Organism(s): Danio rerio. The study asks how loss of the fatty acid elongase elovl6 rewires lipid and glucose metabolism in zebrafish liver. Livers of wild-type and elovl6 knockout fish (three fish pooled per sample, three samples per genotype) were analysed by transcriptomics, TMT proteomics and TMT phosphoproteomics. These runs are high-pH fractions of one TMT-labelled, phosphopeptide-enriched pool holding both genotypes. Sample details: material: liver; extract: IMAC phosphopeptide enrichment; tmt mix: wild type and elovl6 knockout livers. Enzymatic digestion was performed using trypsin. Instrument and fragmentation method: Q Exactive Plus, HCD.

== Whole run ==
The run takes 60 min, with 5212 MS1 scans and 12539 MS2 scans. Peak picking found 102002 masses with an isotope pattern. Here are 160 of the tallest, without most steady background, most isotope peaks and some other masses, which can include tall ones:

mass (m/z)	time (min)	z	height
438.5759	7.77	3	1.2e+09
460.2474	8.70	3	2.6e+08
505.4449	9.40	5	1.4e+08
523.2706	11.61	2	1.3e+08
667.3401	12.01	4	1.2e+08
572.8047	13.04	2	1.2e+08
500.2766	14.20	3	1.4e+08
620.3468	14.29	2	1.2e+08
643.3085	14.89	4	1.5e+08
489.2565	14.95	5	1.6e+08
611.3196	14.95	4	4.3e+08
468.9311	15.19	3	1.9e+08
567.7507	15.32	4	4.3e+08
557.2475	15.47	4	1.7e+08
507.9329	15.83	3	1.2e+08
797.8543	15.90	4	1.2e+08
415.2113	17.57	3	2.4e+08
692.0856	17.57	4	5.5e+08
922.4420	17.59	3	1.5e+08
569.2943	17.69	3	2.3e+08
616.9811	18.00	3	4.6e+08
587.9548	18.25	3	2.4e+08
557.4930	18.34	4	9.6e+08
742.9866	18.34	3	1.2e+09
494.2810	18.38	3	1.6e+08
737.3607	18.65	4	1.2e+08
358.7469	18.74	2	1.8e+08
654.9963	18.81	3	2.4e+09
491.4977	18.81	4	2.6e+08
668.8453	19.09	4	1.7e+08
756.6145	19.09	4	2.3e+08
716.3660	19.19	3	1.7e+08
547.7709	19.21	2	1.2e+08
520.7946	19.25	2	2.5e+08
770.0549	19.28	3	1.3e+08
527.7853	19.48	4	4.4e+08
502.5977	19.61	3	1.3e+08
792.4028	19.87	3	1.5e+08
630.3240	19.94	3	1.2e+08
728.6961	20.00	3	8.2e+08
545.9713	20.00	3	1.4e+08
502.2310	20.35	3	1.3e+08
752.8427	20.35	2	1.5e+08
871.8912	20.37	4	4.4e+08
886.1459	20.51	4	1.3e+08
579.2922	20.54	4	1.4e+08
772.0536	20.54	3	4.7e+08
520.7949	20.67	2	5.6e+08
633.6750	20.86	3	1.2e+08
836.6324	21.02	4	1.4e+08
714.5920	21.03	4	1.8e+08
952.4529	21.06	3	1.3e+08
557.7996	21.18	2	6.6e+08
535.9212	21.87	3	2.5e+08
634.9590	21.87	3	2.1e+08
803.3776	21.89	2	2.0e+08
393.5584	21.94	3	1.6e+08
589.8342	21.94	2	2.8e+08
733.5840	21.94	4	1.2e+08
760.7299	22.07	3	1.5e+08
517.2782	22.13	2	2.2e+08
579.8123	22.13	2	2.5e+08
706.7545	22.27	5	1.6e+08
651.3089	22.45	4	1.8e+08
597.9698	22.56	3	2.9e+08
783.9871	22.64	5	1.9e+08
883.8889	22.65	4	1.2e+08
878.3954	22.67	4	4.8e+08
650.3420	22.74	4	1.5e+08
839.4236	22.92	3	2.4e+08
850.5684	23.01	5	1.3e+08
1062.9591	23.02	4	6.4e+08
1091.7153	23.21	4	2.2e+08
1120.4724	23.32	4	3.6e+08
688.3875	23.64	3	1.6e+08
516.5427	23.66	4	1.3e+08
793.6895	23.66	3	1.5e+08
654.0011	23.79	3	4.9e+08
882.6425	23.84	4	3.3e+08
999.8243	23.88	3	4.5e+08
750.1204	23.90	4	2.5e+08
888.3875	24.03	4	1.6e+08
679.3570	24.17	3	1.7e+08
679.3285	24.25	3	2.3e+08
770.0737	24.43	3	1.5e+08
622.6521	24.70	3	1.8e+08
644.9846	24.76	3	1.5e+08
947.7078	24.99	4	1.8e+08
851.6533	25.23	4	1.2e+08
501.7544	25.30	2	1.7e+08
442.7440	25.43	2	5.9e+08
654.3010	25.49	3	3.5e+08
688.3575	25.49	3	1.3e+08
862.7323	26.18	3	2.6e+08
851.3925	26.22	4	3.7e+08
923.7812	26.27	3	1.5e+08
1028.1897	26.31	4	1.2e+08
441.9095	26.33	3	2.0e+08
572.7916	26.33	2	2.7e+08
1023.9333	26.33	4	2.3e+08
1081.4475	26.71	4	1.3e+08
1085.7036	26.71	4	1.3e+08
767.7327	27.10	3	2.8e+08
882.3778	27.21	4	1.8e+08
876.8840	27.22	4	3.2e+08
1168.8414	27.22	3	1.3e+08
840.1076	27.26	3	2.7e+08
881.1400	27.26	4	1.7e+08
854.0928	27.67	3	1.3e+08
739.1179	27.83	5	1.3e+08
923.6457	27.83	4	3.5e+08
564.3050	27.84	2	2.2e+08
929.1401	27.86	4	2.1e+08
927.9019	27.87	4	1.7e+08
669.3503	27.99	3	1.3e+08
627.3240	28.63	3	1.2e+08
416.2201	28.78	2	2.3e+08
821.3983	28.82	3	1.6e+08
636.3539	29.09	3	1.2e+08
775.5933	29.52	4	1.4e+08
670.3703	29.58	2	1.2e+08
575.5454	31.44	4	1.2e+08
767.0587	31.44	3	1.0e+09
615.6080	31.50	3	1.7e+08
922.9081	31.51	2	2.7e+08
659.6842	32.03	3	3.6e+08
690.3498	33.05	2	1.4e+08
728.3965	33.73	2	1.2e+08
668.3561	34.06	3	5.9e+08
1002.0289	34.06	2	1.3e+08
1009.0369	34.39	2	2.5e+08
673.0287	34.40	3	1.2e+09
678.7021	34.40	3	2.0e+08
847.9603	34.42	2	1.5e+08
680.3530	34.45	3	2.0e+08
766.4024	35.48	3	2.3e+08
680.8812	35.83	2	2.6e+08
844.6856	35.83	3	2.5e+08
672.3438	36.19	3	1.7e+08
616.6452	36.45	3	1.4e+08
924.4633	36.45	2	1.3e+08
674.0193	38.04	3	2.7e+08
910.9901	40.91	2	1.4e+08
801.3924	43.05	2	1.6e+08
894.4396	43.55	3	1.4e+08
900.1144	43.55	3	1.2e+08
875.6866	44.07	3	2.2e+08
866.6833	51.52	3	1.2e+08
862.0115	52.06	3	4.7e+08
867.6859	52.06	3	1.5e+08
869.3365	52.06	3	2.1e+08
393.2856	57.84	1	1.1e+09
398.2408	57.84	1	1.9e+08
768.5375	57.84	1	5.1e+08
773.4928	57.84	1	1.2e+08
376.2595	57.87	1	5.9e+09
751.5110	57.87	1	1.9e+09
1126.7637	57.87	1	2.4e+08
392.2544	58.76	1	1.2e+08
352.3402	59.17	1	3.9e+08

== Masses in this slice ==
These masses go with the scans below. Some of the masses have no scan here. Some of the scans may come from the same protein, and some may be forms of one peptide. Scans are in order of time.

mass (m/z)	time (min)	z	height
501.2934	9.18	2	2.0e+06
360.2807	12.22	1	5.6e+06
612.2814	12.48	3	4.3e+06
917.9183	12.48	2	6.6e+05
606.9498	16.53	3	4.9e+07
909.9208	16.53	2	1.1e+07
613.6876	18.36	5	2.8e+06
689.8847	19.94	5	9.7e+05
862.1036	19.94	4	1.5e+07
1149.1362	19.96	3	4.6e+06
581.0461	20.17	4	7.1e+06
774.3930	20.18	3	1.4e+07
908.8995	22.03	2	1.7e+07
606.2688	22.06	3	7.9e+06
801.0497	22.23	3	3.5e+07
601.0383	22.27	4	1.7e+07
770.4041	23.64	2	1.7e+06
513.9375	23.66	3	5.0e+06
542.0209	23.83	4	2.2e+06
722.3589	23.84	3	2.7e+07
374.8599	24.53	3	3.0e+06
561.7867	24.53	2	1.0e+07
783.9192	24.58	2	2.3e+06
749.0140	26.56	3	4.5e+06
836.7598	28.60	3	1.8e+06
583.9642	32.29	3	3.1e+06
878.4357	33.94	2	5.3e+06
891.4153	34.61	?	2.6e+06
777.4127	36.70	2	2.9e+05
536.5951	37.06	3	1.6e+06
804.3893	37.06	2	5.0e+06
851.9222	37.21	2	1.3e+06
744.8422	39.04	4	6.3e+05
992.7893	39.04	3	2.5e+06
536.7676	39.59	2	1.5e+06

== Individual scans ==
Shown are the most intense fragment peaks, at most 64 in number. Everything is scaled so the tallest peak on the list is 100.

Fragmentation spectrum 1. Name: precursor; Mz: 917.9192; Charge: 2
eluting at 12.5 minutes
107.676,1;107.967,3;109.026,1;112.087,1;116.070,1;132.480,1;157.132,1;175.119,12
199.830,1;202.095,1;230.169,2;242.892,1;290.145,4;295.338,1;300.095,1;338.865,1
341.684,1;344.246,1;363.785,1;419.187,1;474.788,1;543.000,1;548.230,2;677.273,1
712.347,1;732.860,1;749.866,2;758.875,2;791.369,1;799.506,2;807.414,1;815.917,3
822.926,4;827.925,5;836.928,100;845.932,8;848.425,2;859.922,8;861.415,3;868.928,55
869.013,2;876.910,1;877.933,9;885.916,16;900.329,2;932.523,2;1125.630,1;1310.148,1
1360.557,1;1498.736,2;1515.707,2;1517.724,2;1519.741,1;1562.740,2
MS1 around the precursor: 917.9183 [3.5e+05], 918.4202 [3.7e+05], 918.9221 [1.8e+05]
Fragment matches: 112.087 -> imm(R-NH3), 175.119 -> y1, 230.169 -> intact tag, 290.145 -> y2, 419.187 -> y3, 548.230 -> y4, 677.273 -> y5, 799.506 -> b3-CH4SO, 868.928 -> p-H3PO4++, 885.916 -> p-CH4SO++, 932.523 -> b4-H3PO4, 1562.740 -> b9-H3PO4
Peptide matches:
  (tmt)-M(ox)K(tmt)ES(ph)QEEEDR, 99%

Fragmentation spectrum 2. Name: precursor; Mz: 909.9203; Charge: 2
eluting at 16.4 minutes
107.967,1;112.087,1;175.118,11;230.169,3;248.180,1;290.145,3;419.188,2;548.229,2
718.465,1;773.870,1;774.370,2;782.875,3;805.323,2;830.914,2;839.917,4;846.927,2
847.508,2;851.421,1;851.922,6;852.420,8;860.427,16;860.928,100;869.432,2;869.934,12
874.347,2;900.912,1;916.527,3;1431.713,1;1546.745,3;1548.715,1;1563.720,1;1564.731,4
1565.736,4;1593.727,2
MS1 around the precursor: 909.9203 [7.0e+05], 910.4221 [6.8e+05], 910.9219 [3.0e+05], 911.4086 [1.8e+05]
Against scan 1, the neutral mass is about 16.00 Da lighter. The peaks in common include that scan's y1, y2, y3 and y4.
Fragment matches: 112.087 -> imm(R-NH3), 175.118 -> y1, 230.169 -> intact tag, 290.145 -> y2, 419.188 -> y3, 548.229 -> y4, 718.465 -> b2, 773.870 -> b9-H3PO4++, 774.370 -> b9-H3PO4++ isotope, 805.323 -> y6, 847.508 -> b3, 860.928 -> p-H3PO4++, 874.347 -> y7-H3PO4, 900.912 -> p-H2O++, 916.527 -> b4-H3PO4, 1431.713 -> b8-H3PO4, 1546.745 -> b9-H3PO4
Peptide matches:
  (tmt)-MK(tmt)ES(ph)QEEEDR, 99%

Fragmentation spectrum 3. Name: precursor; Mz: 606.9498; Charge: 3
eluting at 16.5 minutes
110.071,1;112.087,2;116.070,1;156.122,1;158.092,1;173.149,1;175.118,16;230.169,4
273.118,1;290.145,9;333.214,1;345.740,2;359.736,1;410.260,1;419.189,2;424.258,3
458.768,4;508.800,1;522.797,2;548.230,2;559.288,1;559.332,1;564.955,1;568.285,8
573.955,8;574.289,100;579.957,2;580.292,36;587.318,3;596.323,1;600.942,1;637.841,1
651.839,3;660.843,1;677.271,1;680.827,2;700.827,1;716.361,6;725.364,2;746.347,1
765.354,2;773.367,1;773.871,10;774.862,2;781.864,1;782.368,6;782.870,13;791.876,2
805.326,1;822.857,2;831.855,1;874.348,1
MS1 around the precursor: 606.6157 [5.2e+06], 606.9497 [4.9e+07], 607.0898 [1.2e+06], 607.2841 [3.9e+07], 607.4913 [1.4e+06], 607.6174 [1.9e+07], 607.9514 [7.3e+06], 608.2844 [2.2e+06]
The same neutral mass as scan 2, in a different charge state and at about the same time. The peaks in common include scan 2's y1, y2, y3, y4 and y6.
Fragment matches: 112.087 -> imm(R-NH3), 158.092 -> y1-NH3, 175.118 -> y1, 230.169 -> intact tag, 273.118 -> y2-NH3, 290.145 -> y2, 333.214 -> a1, 359.736 -> b2++, 419.189 -> y3, 424.258 -> b3++, 458.768 -> b4-H3PO4++, 522.797 -> b5-H3PO4++, 548.230 -> y4, 574.289 -> p-H3PO4+++, 587.318 -> b6-H3PO4++, 600.942 -> p-H2O+++, 651.839 -> b7-H3PO4++, 677.271 -> y5, 680.827 -> y9-H3PO4++, 700.827 -> b7++, 716.361 -> b8-H3PO4++, 765.354 -> b8++, 773.871 -> b9-H3PO4++, 805.326 -> y6, 822.857 -> b9++, 874.348 -> y7-H3PO4
Peptide matches:
  (tmt)-MK(tmt)ES(ph)QEEEDR, 99%

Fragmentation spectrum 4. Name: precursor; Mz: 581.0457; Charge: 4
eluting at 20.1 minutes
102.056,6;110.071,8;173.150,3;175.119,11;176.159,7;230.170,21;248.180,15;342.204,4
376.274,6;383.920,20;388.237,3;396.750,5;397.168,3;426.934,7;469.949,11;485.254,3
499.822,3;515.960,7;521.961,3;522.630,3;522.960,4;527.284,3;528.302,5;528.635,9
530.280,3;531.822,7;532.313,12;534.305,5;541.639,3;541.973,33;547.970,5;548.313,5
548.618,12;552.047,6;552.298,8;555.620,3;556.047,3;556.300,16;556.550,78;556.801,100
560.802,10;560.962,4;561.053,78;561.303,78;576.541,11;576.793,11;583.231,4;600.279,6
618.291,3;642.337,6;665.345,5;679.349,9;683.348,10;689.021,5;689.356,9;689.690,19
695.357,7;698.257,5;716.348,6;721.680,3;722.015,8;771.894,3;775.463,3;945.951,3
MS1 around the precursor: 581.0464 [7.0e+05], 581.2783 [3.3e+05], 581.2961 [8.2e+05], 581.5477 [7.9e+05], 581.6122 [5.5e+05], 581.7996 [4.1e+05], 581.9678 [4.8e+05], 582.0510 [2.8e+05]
Fragment matches: 102.056 -> imm(E), 175.119 -> y1, 230.170 -> intact tag, 383.920 -> y5+++, 388.237 -> y4-NH3++, 396.750 -> y4++, 397.168 -> b1, 426.934 -> y6+++, 469.949 -> y7+++, 485.254 -> b3-H3PO4, 541.973 -> y9+++, 556.550 -> p-H3PO4++++, 556.801 -> p-H3PO4++++ isotope, 576.541 -> p-H2O++++, 576.793 -> p-NH3++++, 583.231 -> b3, 600.279 -> b4-H3PO4, 642.337 -> y12+++, 698.257 -> b4, 716.348 -> b12+++, 775.463 -> y4-NH3
Peptide matches:
  (tmt)-S(ph)ADDSEEEK(tmt)PYK(tmt)R, 98%

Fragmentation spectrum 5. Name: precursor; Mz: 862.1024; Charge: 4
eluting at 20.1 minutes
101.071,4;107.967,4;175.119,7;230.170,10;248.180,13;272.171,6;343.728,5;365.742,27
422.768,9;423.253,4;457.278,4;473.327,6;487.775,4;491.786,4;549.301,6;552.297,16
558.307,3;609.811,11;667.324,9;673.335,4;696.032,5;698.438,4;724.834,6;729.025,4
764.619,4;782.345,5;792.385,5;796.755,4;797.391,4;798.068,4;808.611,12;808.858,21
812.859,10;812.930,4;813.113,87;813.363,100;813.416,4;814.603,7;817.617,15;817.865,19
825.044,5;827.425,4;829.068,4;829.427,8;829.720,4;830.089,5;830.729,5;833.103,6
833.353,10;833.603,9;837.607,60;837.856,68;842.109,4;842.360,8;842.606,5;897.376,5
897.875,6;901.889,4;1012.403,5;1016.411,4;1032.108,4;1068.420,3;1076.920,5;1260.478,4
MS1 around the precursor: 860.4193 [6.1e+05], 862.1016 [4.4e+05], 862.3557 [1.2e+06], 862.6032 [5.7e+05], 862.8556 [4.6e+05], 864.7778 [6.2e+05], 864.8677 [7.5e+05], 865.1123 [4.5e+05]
Fragment matches: 101.071 -> imm(Q), 175.119 -> y1, 230.170 -> intact tag, 365.742 -> y4++, 422.768 -> b3++, 423.253 -> y5++, 457.278 -> b4-H3PO4++, 487.775 -> y6++, 552.297 -> y7++, 609.811 -> y8++, 667.324 -> y9++, 724.834 -> y10++, 782.345 -> y11++, 837.607 -> p-H3PO4++++, 837.856 -> p-H3PO4++++ isotope, 897.376 -> y13++, 897.875 -> y13++ isotope, 1012.403 -> y15++, 1068.420 -> y16-NH3++, 1076.920 -> y16++
Peptide matches:
  (tmt)-K(tmt)QES(ph)S(ph)DEDDDDDDDDEEDTPK(tmt)R, 98%

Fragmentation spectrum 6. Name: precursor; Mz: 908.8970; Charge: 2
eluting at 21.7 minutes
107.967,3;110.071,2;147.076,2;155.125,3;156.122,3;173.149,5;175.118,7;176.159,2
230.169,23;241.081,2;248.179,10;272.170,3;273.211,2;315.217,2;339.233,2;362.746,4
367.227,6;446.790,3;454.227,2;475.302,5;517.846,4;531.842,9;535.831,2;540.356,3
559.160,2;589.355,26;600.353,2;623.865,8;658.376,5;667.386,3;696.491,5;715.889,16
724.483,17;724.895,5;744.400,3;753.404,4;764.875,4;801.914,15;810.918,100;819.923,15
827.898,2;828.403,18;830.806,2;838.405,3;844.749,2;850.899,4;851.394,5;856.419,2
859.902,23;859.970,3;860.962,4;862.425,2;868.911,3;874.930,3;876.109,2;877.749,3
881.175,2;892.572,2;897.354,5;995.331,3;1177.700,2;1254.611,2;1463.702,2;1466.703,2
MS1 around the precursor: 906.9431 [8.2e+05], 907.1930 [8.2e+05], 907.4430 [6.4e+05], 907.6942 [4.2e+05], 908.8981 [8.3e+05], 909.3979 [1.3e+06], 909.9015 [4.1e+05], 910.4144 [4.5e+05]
Fragment matches: 110.071 -> imm(H), 230.169 -> intact tag, 339.233 -> a1, 367.227 -> b1, 454.227 -> internal PAGID, 531.842 -> b6++, 589.355 -> b7++, 623.865 -> b8-H3PO4++, 696.491 -> a2, 724.483 -> b2, 764.875 -> b10-H3PO4++, 859.902 -> p-H3PO4++, 892.572 -> b4, 995.331 -> y10-H3PO4, 1177.700 -> b7
Peptide matches:
  (tmt)-HK(tmt)PAGIDS(ph)S(ph)DGD, 99%

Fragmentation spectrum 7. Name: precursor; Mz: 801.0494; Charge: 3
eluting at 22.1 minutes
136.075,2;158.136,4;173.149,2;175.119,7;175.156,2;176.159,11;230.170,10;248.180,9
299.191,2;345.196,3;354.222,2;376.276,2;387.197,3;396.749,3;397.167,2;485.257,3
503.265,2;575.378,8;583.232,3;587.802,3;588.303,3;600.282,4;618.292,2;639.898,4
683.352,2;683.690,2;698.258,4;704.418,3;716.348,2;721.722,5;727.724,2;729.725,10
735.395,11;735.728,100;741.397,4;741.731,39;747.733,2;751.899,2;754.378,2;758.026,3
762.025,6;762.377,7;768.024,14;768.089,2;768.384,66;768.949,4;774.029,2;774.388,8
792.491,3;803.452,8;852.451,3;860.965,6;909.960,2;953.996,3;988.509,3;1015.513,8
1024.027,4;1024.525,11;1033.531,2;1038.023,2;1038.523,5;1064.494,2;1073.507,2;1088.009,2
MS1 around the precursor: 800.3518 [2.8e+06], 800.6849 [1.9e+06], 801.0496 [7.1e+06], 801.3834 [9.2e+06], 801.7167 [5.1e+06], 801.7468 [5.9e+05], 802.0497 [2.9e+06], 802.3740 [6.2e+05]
Compared with scan 4, the neutral mass is about 79.97 Da heavier. Shared peaks include that scan's b1, b3, b4, y1 and y4++.
Fragment matches: 136.075 -> imm(Y), 175.119 -> y1, 230.170 -> intact tag, 396.749 -> y4++, 397.167 -> b1, 485.257 -> b3-H3PO4, 575.378 -> y5++, 583.232 -> b3, 600.282 -> b4-H3PO4, 639.898 -> y6++, 698.258 -> b4, 704.418 -> y7++, 768.384 -> p-H3PO4+++, 792.491 -> y4, 803.452 -> y9-H3PO4++, 860.965 -> y10-H3PO4++, 909.960 -> y10++, 953.996 -> y12-H3PO4++
Peptide matches:
  (tmt)-S(ph)ADDS(ph)EEEK(tmt)PYK(tmt)R, 99%

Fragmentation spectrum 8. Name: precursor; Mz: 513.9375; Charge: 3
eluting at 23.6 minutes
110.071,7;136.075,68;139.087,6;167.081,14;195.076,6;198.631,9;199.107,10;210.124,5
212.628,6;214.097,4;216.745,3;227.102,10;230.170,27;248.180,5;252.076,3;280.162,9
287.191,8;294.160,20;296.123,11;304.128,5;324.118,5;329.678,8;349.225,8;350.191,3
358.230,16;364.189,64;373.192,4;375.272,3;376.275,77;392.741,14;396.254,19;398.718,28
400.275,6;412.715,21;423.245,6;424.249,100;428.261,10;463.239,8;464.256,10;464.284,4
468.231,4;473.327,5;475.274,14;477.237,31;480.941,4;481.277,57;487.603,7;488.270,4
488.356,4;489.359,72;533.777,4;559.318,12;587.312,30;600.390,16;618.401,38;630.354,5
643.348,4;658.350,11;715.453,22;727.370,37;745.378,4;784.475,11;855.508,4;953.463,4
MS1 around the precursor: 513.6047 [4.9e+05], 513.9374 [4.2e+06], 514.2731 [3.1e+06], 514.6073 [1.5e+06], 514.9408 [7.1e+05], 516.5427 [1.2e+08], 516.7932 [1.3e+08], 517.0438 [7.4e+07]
Fragment matches: 110.071 -> imm(H), 136.075 -> imm(Y), 199.107 -> internal PE-CO, 212.628 -> b2++, 227.102 -> internal PE, 230.170 -> intact tag, 287.191 -> b1, 294.160 -> b3++, 329.678 -> b4++, 349.225 -> y4-H2O++, 358.230 -> y4++, 364.189 -> b5-H3PO4++, 376.275 -> y1, 392.741 -> y5-H3PO4++, 396.254 -> a2, 412.715 -> b6-H3PO4++, 424.249 -> b2, 428.261 -> y6-H3PO4++, 477.237 -> b7-H3PO4++, 481.277 -> p-H3PO4+++, 489.359 -> y2, 533.777 -> b8-H3PO4++, 559.318 -> a3, 587.312 -> b3, 600.390 -> y3-H2O, 618.401 -> y3, 630.354 -> a4, 658.350 -> b4, 715.453 -> y4, 727.370 -> b5-H3PO4, 784.475 -> y5-H3PO4, 855.508 -> y6-H3PO4, 953.463 -> b7-H3PO4
Peptide matches:
  (tmt)-GHYAS(ph)PEIK(tmt), 99%

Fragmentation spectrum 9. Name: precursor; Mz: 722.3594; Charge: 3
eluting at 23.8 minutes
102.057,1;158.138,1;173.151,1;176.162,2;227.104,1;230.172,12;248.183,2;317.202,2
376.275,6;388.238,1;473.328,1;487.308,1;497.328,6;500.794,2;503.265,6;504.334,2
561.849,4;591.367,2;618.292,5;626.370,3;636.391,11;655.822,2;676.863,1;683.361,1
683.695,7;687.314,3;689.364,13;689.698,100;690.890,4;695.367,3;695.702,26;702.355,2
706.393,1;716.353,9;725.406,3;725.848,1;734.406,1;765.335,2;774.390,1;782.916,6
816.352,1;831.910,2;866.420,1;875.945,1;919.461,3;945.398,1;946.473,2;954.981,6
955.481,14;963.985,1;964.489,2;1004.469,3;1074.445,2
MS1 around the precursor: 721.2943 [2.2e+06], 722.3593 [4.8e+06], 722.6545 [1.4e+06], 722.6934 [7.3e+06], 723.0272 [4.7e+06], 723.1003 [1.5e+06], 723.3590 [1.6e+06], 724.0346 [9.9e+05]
Fragment matches: 230.172 -> intact tag, 317.202 -> b1, 376.275 -> y1, 388.238 -> b2, 487.308 -> internal EK(tmt), 497.328 -> y4++, 503.265 -> b3, 561.849 -> y5++, 618.292 -> b4, 626.370 -> y6++, 636.391 -> y3, 687.314 -> b5-H3PO4, 689.698 -> p-H3PO4+++, 690.890 -> y7++, 716.353 -> p-H2O+++, 725.406 -> y8-H3PO4++, 765.335 -> b9++, 774.390 -> y8++, 782.916 -> y9-H3PO4++, 816.352 -> b6-H3PO4, 831.910 -> y9++, 875.945 -> y11-H3PO4++, 945.398 -> b7-H3PO4, 1074.445 -> b8-H3PO4
Peptide matches:
  (tmt)-SADDS(ph)EEEK(tmt)PYK(tmt), 99%

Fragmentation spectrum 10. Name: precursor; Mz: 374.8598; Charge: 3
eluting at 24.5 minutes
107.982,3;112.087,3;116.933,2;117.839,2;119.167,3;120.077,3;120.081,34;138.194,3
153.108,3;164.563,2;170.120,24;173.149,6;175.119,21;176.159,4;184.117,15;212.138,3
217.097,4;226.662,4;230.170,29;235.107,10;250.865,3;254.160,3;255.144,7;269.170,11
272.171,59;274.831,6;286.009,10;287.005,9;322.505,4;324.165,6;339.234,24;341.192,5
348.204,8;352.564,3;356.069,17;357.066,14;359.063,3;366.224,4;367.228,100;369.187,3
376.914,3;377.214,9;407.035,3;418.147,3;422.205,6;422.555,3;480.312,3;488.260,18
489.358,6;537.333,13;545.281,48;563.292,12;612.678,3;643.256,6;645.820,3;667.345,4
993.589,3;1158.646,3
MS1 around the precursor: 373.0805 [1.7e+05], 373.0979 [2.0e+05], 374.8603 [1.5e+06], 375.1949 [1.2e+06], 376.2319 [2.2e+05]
Fragment matches: 112.087 -> imm(R-NH3), 120.081 -> imm(F), 175.119 -> y1, 184.117 -> b1++, 230.170 -> intact tag, 254.160 -> y2-H2O, 255.144 -> y2-NH3, 269.170 -> b3++, 272.171 -> y2, 339.234 -> a1, 341.192 -> y3-H3PO4, 367.228 -> b1, 369.187 -> p-NH3+++, 377.214 -> b5-H3PO4++, 480.312 -> b2, 488.260 -> y4-H3PO4, 537.333 -> b3, 545.281 -> y5-H3PO4, 643.256 -> y5
Peptide matches:
  (tmt)-HIGFS(ph)PR, 99%

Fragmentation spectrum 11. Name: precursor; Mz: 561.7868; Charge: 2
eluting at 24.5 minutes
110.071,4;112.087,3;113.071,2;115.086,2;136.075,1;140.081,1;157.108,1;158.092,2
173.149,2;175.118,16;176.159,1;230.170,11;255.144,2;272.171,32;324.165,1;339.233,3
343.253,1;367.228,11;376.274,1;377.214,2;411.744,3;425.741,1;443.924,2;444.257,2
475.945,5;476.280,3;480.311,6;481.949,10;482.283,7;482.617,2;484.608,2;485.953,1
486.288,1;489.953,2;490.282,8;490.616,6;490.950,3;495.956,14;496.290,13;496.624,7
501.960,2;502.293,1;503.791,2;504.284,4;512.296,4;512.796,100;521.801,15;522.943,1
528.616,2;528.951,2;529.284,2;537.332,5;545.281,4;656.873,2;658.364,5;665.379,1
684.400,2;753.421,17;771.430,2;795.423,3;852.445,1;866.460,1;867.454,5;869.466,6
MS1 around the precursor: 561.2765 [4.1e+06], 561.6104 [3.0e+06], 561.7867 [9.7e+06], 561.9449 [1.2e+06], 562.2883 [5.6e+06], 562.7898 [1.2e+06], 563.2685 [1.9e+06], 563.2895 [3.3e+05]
Same neutral mass as scan 10, in a different charge state and at about the same time. Shared peaks include that scan's b1, b2, b3, y1 and y2.
Fragment matches: 110.071 -> imm(H), 112.087 -> imm(R-NH3), 157.108 -> y1-H2O, 158.092 -> y1-NH3, 175.118 -> y1, 230.170 -> intact tag, 255.144 -> y2-NH3, 272.171 -> y2, 339.233 -> a1, 367.228 -> b1, 377.214 -> b5-H3PO4++, 425.741 -> b6-H3PO4++, 480.311 -> b2, 512.796 -> p-H3PO4++, 537.332 -> b3, 545.281 -> y5-H3PO4, 658.364 -> y6-H3PO4, 684.400 -> b4, 753.421 -> b5-H3PO4
Peptide matches:
  (tmt)-HIGFS(ph)PR, 99%

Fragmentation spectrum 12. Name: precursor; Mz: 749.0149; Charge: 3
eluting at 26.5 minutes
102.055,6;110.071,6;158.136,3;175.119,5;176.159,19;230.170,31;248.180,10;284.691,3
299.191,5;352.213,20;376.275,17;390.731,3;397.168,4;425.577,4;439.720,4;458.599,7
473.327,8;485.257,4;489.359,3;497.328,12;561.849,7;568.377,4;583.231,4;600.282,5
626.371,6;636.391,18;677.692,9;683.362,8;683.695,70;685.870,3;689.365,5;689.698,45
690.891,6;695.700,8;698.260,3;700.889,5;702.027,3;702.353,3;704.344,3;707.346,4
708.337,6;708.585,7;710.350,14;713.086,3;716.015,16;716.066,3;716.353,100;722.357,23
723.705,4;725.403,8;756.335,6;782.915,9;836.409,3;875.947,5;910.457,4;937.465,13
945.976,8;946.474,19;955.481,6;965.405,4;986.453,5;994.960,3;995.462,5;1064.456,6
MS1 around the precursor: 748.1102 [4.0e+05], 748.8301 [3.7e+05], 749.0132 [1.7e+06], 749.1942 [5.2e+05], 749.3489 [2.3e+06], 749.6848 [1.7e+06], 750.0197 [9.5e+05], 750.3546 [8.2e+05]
Against scan 9, the neutral mass is about 79.97 Da heavier. Recurring here: scan 9's y1, y3, y4++, y5++, y6++ and y7++. Moved by the same mass: that scan's b1 to 397.168, b3 to 583.231, b4 to 698.260.
Fragment matches: 102.055 -> imm(E), 230.170 -> intact tag, 376.275 -> y1, 397.168 -> b1, 485.257 -> b3-H3PO4, 497.328 -> y4++, 561.849 -> y5++, 583.231 -> b3, 600.282 -> b4-H3PO4, 626.371 -> y6++, 636.391 -> y3, 690.891 -> y7++, 698.260 -> b4, 716.353 -> p-H3PO4+++, 725.403 -> y8-H3PO4++, 756.335 -> b9-H3PO4++, 782.915 -> y9-H3PO4++, 875.947 -> y11-H3PO4++
Peptide matches:
  (tmt)-S(ph)ADDS(ph)EEEK(tmt)PYK(tmt), 99%

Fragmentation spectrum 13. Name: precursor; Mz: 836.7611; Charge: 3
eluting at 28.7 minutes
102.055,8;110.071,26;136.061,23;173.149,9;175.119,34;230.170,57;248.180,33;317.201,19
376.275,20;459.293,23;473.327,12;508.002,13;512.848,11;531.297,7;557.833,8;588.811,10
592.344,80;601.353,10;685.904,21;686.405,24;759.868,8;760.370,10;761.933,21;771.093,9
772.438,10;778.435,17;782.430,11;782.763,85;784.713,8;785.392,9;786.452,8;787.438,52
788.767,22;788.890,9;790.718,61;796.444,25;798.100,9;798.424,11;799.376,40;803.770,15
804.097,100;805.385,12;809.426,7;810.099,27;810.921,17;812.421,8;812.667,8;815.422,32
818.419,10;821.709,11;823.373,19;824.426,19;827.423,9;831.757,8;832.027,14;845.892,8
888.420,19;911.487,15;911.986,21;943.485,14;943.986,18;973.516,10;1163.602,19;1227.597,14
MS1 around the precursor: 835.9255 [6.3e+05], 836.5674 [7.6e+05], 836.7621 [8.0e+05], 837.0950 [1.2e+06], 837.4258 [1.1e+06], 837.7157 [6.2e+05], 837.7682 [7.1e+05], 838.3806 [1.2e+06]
Fragment matches: 102.055 -> imm(E), 175.119 -> y1, 230.170 -> intact tag, 317.201 -> b1, 557.833 -> b6++, 592.344 -> b7-H3PO4++, 761.933 -> b10-H3PO4++, 804.097 -> p-H3PO4+++, 810.921 -> b10++, 815.422 -> p-CH4SO+++, 824.426 -> y8-CH4SO, 888.420 -> y8, 1163.602 -> y11-CH4SO, 1227.597 -> y11
Peptide matches:
  (tmt)-SPQSQK(tmt)S(ph)PLEPISPGM(ox)DR, 35%

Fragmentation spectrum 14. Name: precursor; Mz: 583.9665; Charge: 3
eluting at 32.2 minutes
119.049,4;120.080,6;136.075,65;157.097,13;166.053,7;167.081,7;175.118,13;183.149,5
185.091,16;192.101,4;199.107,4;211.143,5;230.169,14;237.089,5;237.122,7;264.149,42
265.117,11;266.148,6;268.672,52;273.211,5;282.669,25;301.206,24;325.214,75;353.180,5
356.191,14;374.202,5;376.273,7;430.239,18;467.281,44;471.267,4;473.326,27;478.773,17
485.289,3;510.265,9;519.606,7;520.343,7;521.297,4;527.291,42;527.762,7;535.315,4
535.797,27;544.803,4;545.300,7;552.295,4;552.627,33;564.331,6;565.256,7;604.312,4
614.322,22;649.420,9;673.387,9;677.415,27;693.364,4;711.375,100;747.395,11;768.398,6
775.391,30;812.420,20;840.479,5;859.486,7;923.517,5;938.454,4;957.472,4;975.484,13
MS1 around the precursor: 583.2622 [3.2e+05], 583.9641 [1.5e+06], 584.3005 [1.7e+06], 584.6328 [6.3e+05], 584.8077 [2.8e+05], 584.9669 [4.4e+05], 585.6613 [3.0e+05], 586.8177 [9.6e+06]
Fragment matches: 136.075 -> imm(Y), 157.097 -> internal PS-CO, 167.081 -> internal PS-H2O, 175.118 -> y1, 183.149 -> internal PL-CO, 185.091 -> internal PS, 199.107 -> internal TP, 211.143 -> internal PL, 230.169 -> intact tag, 237.122 -> internal YT-CO, 264.149 -> y5++, 265.117 -> internal YT, 266.148 -> internal PPA, 273.211 -> a1, 301.206 -> b1, 353.180 -> internal SPPA, 356.191 -> y7++, 430.239 -> y4, 467.281 -> b3-H3PO4, 510.265 -> y5-NH3, 527.291 -> y5, 564.331 -> b4-H3PO4, 565.256 -> b3, 614.322 -> y6, 677.415 -> b5-H3PO4, 693.364 -> y7-H2O, 711.375 -> y7, 747.395 -> a5, 775.391 -> b5, 812.420 -> y8, 840.479 -> b6-H3PO4, 938.454 -> b6, 957.472 -> y9-H2O, 975.484 -> y9
Peptide matches:
  (tmt)-APS(ph)PLYTPSPPASR, 99%

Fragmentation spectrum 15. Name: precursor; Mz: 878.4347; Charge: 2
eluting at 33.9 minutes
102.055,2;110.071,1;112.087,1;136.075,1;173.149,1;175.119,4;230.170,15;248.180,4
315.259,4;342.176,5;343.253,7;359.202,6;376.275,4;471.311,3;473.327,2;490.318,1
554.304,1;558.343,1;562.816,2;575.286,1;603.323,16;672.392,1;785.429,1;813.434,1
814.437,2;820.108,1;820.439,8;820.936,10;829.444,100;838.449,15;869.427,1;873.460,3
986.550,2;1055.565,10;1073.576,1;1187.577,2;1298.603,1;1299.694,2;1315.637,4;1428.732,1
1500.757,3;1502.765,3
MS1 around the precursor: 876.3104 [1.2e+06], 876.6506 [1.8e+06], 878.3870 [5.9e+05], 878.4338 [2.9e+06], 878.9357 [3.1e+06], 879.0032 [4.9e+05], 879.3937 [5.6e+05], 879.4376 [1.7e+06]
Fragment matches: 112.087 -> imm(R-NH3), 175.119 -> y1, 230.170 -> intact tag, 315.259 -> a1, 342.176 -> y3-NH3, 343.253 -> b1, 359.202 -> y3, 471.311 -> b2, 558.343 -> b3, 603.323 -> y5, 672.392 -> b4, 785.429 -> y7-H3PO4, 829.444 -> p-H3PO4++, 869.427 -> p-H2O++, 873.460 -> b6, 986.550 -> b7, 1055.565 -> b8-H3PO4, 1187.577 -> y11-H3PO4, 1299.694 -> b10-H3PO4, 1315.637 -> y12-H3PO4
Peptide matches:
  (tmt)-IQSNSNLS(ph)PFPSR, 99%

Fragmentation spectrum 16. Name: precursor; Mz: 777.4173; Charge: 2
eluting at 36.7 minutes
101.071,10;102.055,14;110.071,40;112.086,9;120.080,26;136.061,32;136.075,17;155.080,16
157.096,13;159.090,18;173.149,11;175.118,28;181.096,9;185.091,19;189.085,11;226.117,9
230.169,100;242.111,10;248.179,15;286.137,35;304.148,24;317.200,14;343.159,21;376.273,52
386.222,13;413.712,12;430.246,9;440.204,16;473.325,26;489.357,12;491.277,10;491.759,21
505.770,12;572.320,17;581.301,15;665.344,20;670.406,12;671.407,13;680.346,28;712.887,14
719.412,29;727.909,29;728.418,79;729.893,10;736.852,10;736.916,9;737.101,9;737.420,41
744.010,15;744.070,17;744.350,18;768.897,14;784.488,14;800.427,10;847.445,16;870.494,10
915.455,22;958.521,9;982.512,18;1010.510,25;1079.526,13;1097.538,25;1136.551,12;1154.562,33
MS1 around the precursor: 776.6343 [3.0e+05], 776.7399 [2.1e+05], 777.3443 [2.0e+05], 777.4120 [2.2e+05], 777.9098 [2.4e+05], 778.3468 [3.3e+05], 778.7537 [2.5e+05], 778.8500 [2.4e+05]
Fragment matches: no ion series assigned
Peptide matches: unassigned

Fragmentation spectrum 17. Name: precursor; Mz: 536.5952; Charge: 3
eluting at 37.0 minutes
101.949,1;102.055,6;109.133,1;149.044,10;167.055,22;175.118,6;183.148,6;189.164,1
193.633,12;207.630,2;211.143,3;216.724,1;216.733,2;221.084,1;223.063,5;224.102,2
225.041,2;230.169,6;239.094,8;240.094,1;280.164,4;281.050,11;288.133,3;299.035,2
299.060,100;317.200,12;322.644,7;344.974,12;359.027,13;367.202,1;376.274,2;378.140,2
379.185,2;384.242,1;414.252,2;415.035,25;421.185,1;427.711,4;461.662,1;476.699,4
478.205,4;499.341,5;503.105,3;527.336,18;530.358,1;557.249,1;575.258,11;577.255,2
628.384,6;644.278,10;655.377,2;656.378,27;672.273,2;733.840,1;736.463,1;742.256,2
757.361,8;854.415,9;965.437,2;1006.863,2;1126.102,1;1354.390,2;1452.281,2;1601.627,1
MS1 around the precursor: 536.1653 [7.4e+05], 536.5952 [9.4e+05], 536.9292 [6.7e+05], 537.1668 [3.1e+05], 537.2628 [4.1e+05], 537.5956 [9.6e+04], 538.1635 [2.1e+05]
Fragment matches: 102.055 -> imm(E), 175.118 -> y1, 230.169 -> intact tag, 288.133 -> y5++, 317.200 -> b1, 322.644 -> y6-H3PO4++, 378.140 -> internal PIS(ph), 379.185 -> y7-H3PO4++, 414.252 -> b2, 421.185 -> y3, 427.711 -> y8-H3PO4++, 476.699 -> y8++, 478.205 -> y4, 499.341 -> a3, 527.336 -> b3, 557.249 -> y5-H2O, 575.258 -> y5, 628.384 -> a4, 644.278 -> y6-H3PO4, 656.378 -> b4, 742.256 -> y6, 757.361 -> y7-H3PO4, 854.415 -> y8-H3PO4
Peptide matches:
  (tmt)-SPLEPIS(ph)PGMDR, 99%

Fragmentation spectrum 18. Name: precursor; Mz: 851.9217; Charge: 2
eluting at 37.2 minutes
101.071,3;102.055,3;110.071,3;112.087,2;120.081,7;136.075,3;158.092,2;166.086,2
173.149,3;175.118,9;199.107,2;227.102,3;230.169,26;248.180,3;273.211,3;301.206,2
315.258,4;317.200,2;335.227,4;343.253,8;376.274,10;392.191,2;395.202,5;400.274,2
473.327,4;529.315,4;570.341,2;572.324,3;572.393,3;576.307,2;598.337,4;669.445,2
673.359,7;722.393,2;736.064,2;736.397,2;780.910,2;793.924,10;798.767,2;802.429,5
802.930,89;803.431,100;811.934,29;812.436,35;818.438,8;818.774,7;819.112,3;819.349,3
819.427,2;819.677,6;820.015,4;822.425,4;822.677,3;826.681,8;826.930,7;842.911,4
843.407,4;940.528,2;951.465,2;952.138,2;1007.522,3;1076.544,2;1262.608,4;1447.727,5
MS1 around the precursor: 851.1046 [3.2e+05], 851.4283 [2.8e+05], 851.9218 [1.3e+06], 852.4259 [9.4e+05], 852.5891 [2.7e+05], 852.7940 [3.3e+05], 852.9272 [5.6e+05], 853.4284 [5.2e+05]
Fragment matches: 101.071 -> imm(Q), 102.055 -> imm(E), 112.087 -> imm(R-NH3), 120.081 -> imm(F), 158.092 -> y1-NH3, 175.118 -> y1, 230.169 -> intact tag, 315.258 -> a1, 343.253 -> b1, 392.191 -> y3-NH3, 400.274 -> b2, 529.315 -> b3, 598.337 -> b4-H3PO4, 802.930 -> p-H3PO4++, 803.431 -> p-H3PO4++ isotope, 842.911 -> p-H2O++, 843.407 -> p-NH3++, 940.528 -> b7-H3PO4, 1007.522 -> y8, 1076.544 -> y9-H3PO4, 1262.608 -> y11-H3PO4
Peptide matches:
  (tmt)-LGES(ph)QTLQQFSR, 98%

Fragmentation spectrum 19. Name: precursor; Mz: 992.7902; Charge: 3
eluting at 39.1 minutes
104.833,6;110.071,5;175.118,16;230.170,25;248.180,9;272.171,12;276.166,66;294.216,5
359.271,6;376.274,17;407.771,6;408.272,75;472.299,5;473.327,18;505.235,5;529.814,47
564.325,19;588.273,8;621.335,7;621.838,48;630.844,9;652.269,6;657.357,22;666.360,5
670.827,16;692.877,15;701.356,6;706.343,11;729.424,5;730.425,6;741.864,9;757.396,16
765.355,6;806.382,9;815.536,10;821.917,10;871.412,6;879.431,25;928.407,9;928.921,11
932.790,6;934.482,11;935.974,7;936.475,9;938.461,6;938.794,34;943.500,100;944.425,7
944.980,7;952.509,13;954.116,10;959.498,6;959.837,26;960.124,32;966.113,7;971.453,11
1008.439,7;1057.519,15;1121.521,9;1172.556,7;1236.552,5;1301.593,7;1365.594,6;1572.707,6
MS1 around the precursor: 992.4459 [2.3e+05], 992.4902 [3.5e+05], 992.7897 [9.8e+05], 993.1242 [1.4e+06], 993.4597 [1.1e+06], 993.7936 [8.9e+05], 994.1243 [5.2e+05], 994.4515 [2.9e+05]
Fragment matches: 175.118 -> y1, 230.170 -> intact tag, 276.166 -> y2, 294.216 -> b1++, 408.272 -> b3++, 472.299 -> b4++, 505.235 -> y4, 529.814 -> b5++, 564.325 -> b6-H3PO4++, 588.273 -> y5-CH4SO, 621.838 -> b7-H3PO4++, 652.269 -> y5, 657.357 -> b8-H3PO4++, 670.827 -> b7++, 692.877 -> b9-H3PO4++, 701.356 -> y6-CH4SO, 706.343 -> b8++, 741.864 -> b9++, 757.396 -> b10-H3PO4++, 765.355 -> y6, 806.382 -> b10++, 815.536 -> b3, 821.917 -> b11-H3PO4++, 879.431 -> b12-H3PO4++, 935.974 -> b13-H3PO4++, 936.475 -> b13-H3PO4++ isotope, 960.124 -> p-H3PO4+++, 971.453 -> p-CH4SO+++, 1008.439 -> y8, 1057.519 -> b15-H3PO4++, 1121.521 -> y9, 1172.556 -> y10-CH4SO, 1236.552 -> y10, 1301.593 -> y11-CH4SO, 1365.594 -> y11, 1572.707 -> y14-CH4SO
Peptide matches:
  (tmt)-K(tmt)LDQDS(ph)DAAEEDLNELM(ox)NDTR, 99%

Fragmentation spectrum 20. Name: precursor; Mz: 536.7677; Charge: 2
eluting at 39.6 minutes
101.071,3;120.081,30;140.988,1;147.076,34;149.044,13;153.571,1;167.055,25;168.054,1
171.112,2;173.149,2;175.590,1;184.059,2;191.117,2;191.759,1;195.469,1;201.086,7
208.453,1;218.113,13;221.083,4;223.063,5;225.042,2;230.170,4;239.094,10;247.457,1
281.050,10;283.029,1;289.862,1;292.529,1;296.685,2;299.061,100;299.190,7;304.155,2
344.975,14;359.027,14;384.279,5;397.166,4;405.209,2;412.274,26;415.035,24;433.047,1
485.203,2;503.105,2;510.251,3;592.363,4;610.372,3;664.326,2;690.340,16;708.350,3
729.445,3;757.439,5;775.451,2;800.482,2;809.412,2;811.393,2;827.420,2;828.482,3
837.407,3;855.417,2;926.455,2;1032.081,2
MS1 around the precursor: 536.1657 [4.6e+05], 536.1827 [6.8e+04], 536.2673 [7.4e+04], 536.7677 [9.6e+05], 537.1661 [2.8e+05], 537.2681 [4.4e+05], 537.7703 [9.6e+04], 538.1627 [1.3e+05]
Fragment matches: 101.071 -> imm(Q), 120.081 -> imm(F), 147.076 -> y1, 201.086 -> y2-NH3, 218.113 -> y2, 230.170 -> intact tag, 397.166 -> b1, 412.274 -> b2-H3PO4, 510.251 -> b2, 610.372 -> b4-H3PO4, 690.340 -> b4-H2O, 708.350 -> b4, 757.439 -> b5-H3PO4, 827.420 -> a5, 828.482 -> b6-H3PO4, 837.407 -> b5-H2O, 855.417 -> b5, 926.455 -> b6
Peptide matches:
  (tmt)-S(ph)IPTFAQ, 99%

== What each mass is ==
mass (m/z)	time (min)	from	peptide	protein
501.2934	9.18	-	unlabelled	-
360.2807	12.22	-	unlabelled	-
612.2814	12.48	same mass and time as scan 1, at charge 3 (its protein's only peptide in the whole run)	(tmt)-M(ox)K(tmt)ES(ph)QEEEDR	calr (rests on one peptide)
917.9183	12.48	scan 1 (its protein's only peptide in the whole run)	(tmt)-M(ox)K(tmt)ES(ph)QEEEDR	calr (rests on one peptide)
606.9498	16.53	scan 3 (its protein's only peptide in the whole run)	(tmt)-MK(tmt)ES(ph)QEEEDR	calr (rests on one peptide)
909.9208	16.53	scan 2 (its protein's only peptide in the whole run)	(tmt)-MK(tmt)ES(ph)QEEEDR	calr (rests on one peptide)
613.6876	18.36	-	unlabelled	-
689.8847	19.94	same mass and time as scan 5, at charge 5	(tmt)-K(tmt)QES(ph)S(ph)DEDDDDDDDDEEDTPK(tmt)R	chd2
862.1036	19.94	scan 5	(tmt)-K(tmt)QES(ph)S(ph)DEDDDDDDDDEEDTPK(tmt)R	chd2
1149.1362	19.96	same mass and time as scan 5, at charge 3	(tmt)-K(tmt)QES(ph)S(ph)DEDDDDDDDDEEDTPK(tmt)R	chd2
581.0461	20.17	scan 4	(tmt)-S(ph)ADDSEEEK(tmt)PYK(tmt)R	hnrnpk
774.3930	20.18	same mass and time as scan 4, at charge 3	(tmt)-S(ph)ADDSEEEK(tmt)PYK(tmt)R	hnrnpk
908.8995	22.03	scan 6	(tmt)-HK(tmt)PAGIDS(ph)S(ph)DGD	ddx55
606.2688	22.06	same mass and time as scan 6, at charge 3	(tmt)-HK(tmt)PAGIDS(ph)S(ph)DGD	ddx55
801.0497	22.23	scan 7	(tmt)-S(ph)ADDS(ph)EEEK(tmt)PYK(tmt)R	hnrnpk
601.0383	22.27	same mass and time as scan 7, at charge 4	(tmt)-S(ph)ADDS(ph)EEEK(tmt)PYK(tmt)R	hnrnpk
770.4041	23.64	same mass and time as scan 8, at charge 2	(tmt)-GHYAS(ph)PEIK(tmt)	sptan1
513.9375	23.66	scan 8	(tmt)-GHYAS(ph)PEIK(tmt)	sptan1
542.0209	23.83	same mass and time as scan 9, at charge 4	(tmt)-SADDS(ph)EEEK(tmt)PYK(tmt)	hnrnpk
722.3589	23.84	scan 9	(tmt)-SADDS(ph)EEEK(tmt)PYK(tmt)	hnrnpk
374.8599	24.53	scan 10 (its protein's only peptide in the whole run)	(tmt)-HIGFS(ph)PR	dcaf5 (rests on one peptide)
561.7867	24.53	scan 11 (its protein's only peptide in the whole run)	(tmt)-HIGFS(ph)PR	dcaf5 (rests on one peptide)
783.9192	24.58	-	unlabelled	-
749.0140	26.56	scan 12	(tmt)-S(ph)ADDS(ph)EEEK(tmt)PYK(tmt)	hnrnpk
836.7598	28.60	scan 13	(tmt)-SPQSQK(tmt)S(ph)PLEPISPGM(ox)DR (only a guess)	chd2, if the peptide is right
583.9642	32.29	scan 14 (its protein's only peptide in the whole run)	(tmt)-APS(ph)PLYTPSPPASR	pkp4 (rests on one peptide)
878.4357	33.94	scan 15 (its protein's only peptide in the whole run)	(tmt)-IQSNSNLS(ph)PFPSR	farp1 (rests on one peptide)
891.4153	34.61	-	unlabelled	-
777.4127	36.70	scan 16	unlabelled	-
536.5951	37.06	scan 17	(tmt)-SPLEPIS(ph)PGMDR	chd2
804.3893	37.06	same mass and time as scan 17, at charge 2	(tmt)-SPLEPIS(ph)PGMDR	chd2
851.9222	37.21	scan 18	(tmt)-LGES(ph)QTLQQFSR	sptan1
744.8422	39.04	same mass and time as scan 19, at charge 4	(tmt)-K(tmt)LDQDS(ph)DAAEEDLNELM(ox)NDTR	ddx55
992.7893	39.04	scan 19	(tmt)-K(tmt)LDQDS(ph)DAAEEDLNELM(ox)NDTR	ddx55
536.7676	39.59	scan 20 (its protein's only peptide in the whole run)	(tmt)-S(ph)IPTFAQ	krt222 (or a close relative) (rests on one peptide)

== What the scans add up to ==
- Scans 4, 7, 9 and 12: 2 peptides of Heterogeneous nuclear ribonucleoprotein K (hnrnpk, F1QWB4). These scans cover residues 23-35 of its 429 residues.
- Scans 5 and 17: 2 peptides of Chromodomain-helicase-DNA-binding protein 2 isoform X1 (chd2, A0A8M9PQC3). These scans cover residues 211-232 and 1789-1800 of its 1817 residues. Scan 13 may belong here too.
- Scans 6 and 19: 2 peptides of ATP-dependent RNA helicase DDX55 (ddx55, Q8JHJ2). These scans cover residues 537-557 and 582-593 of its 593 residues.
- Scans 8 and 18: 2 peptides of Spectrin alpha chain, non-erythrocytic 1 (sptan1, A0A8M9PQF2). These scans cover residues 1412-1420 and 1550-1561 of its 2501 residues.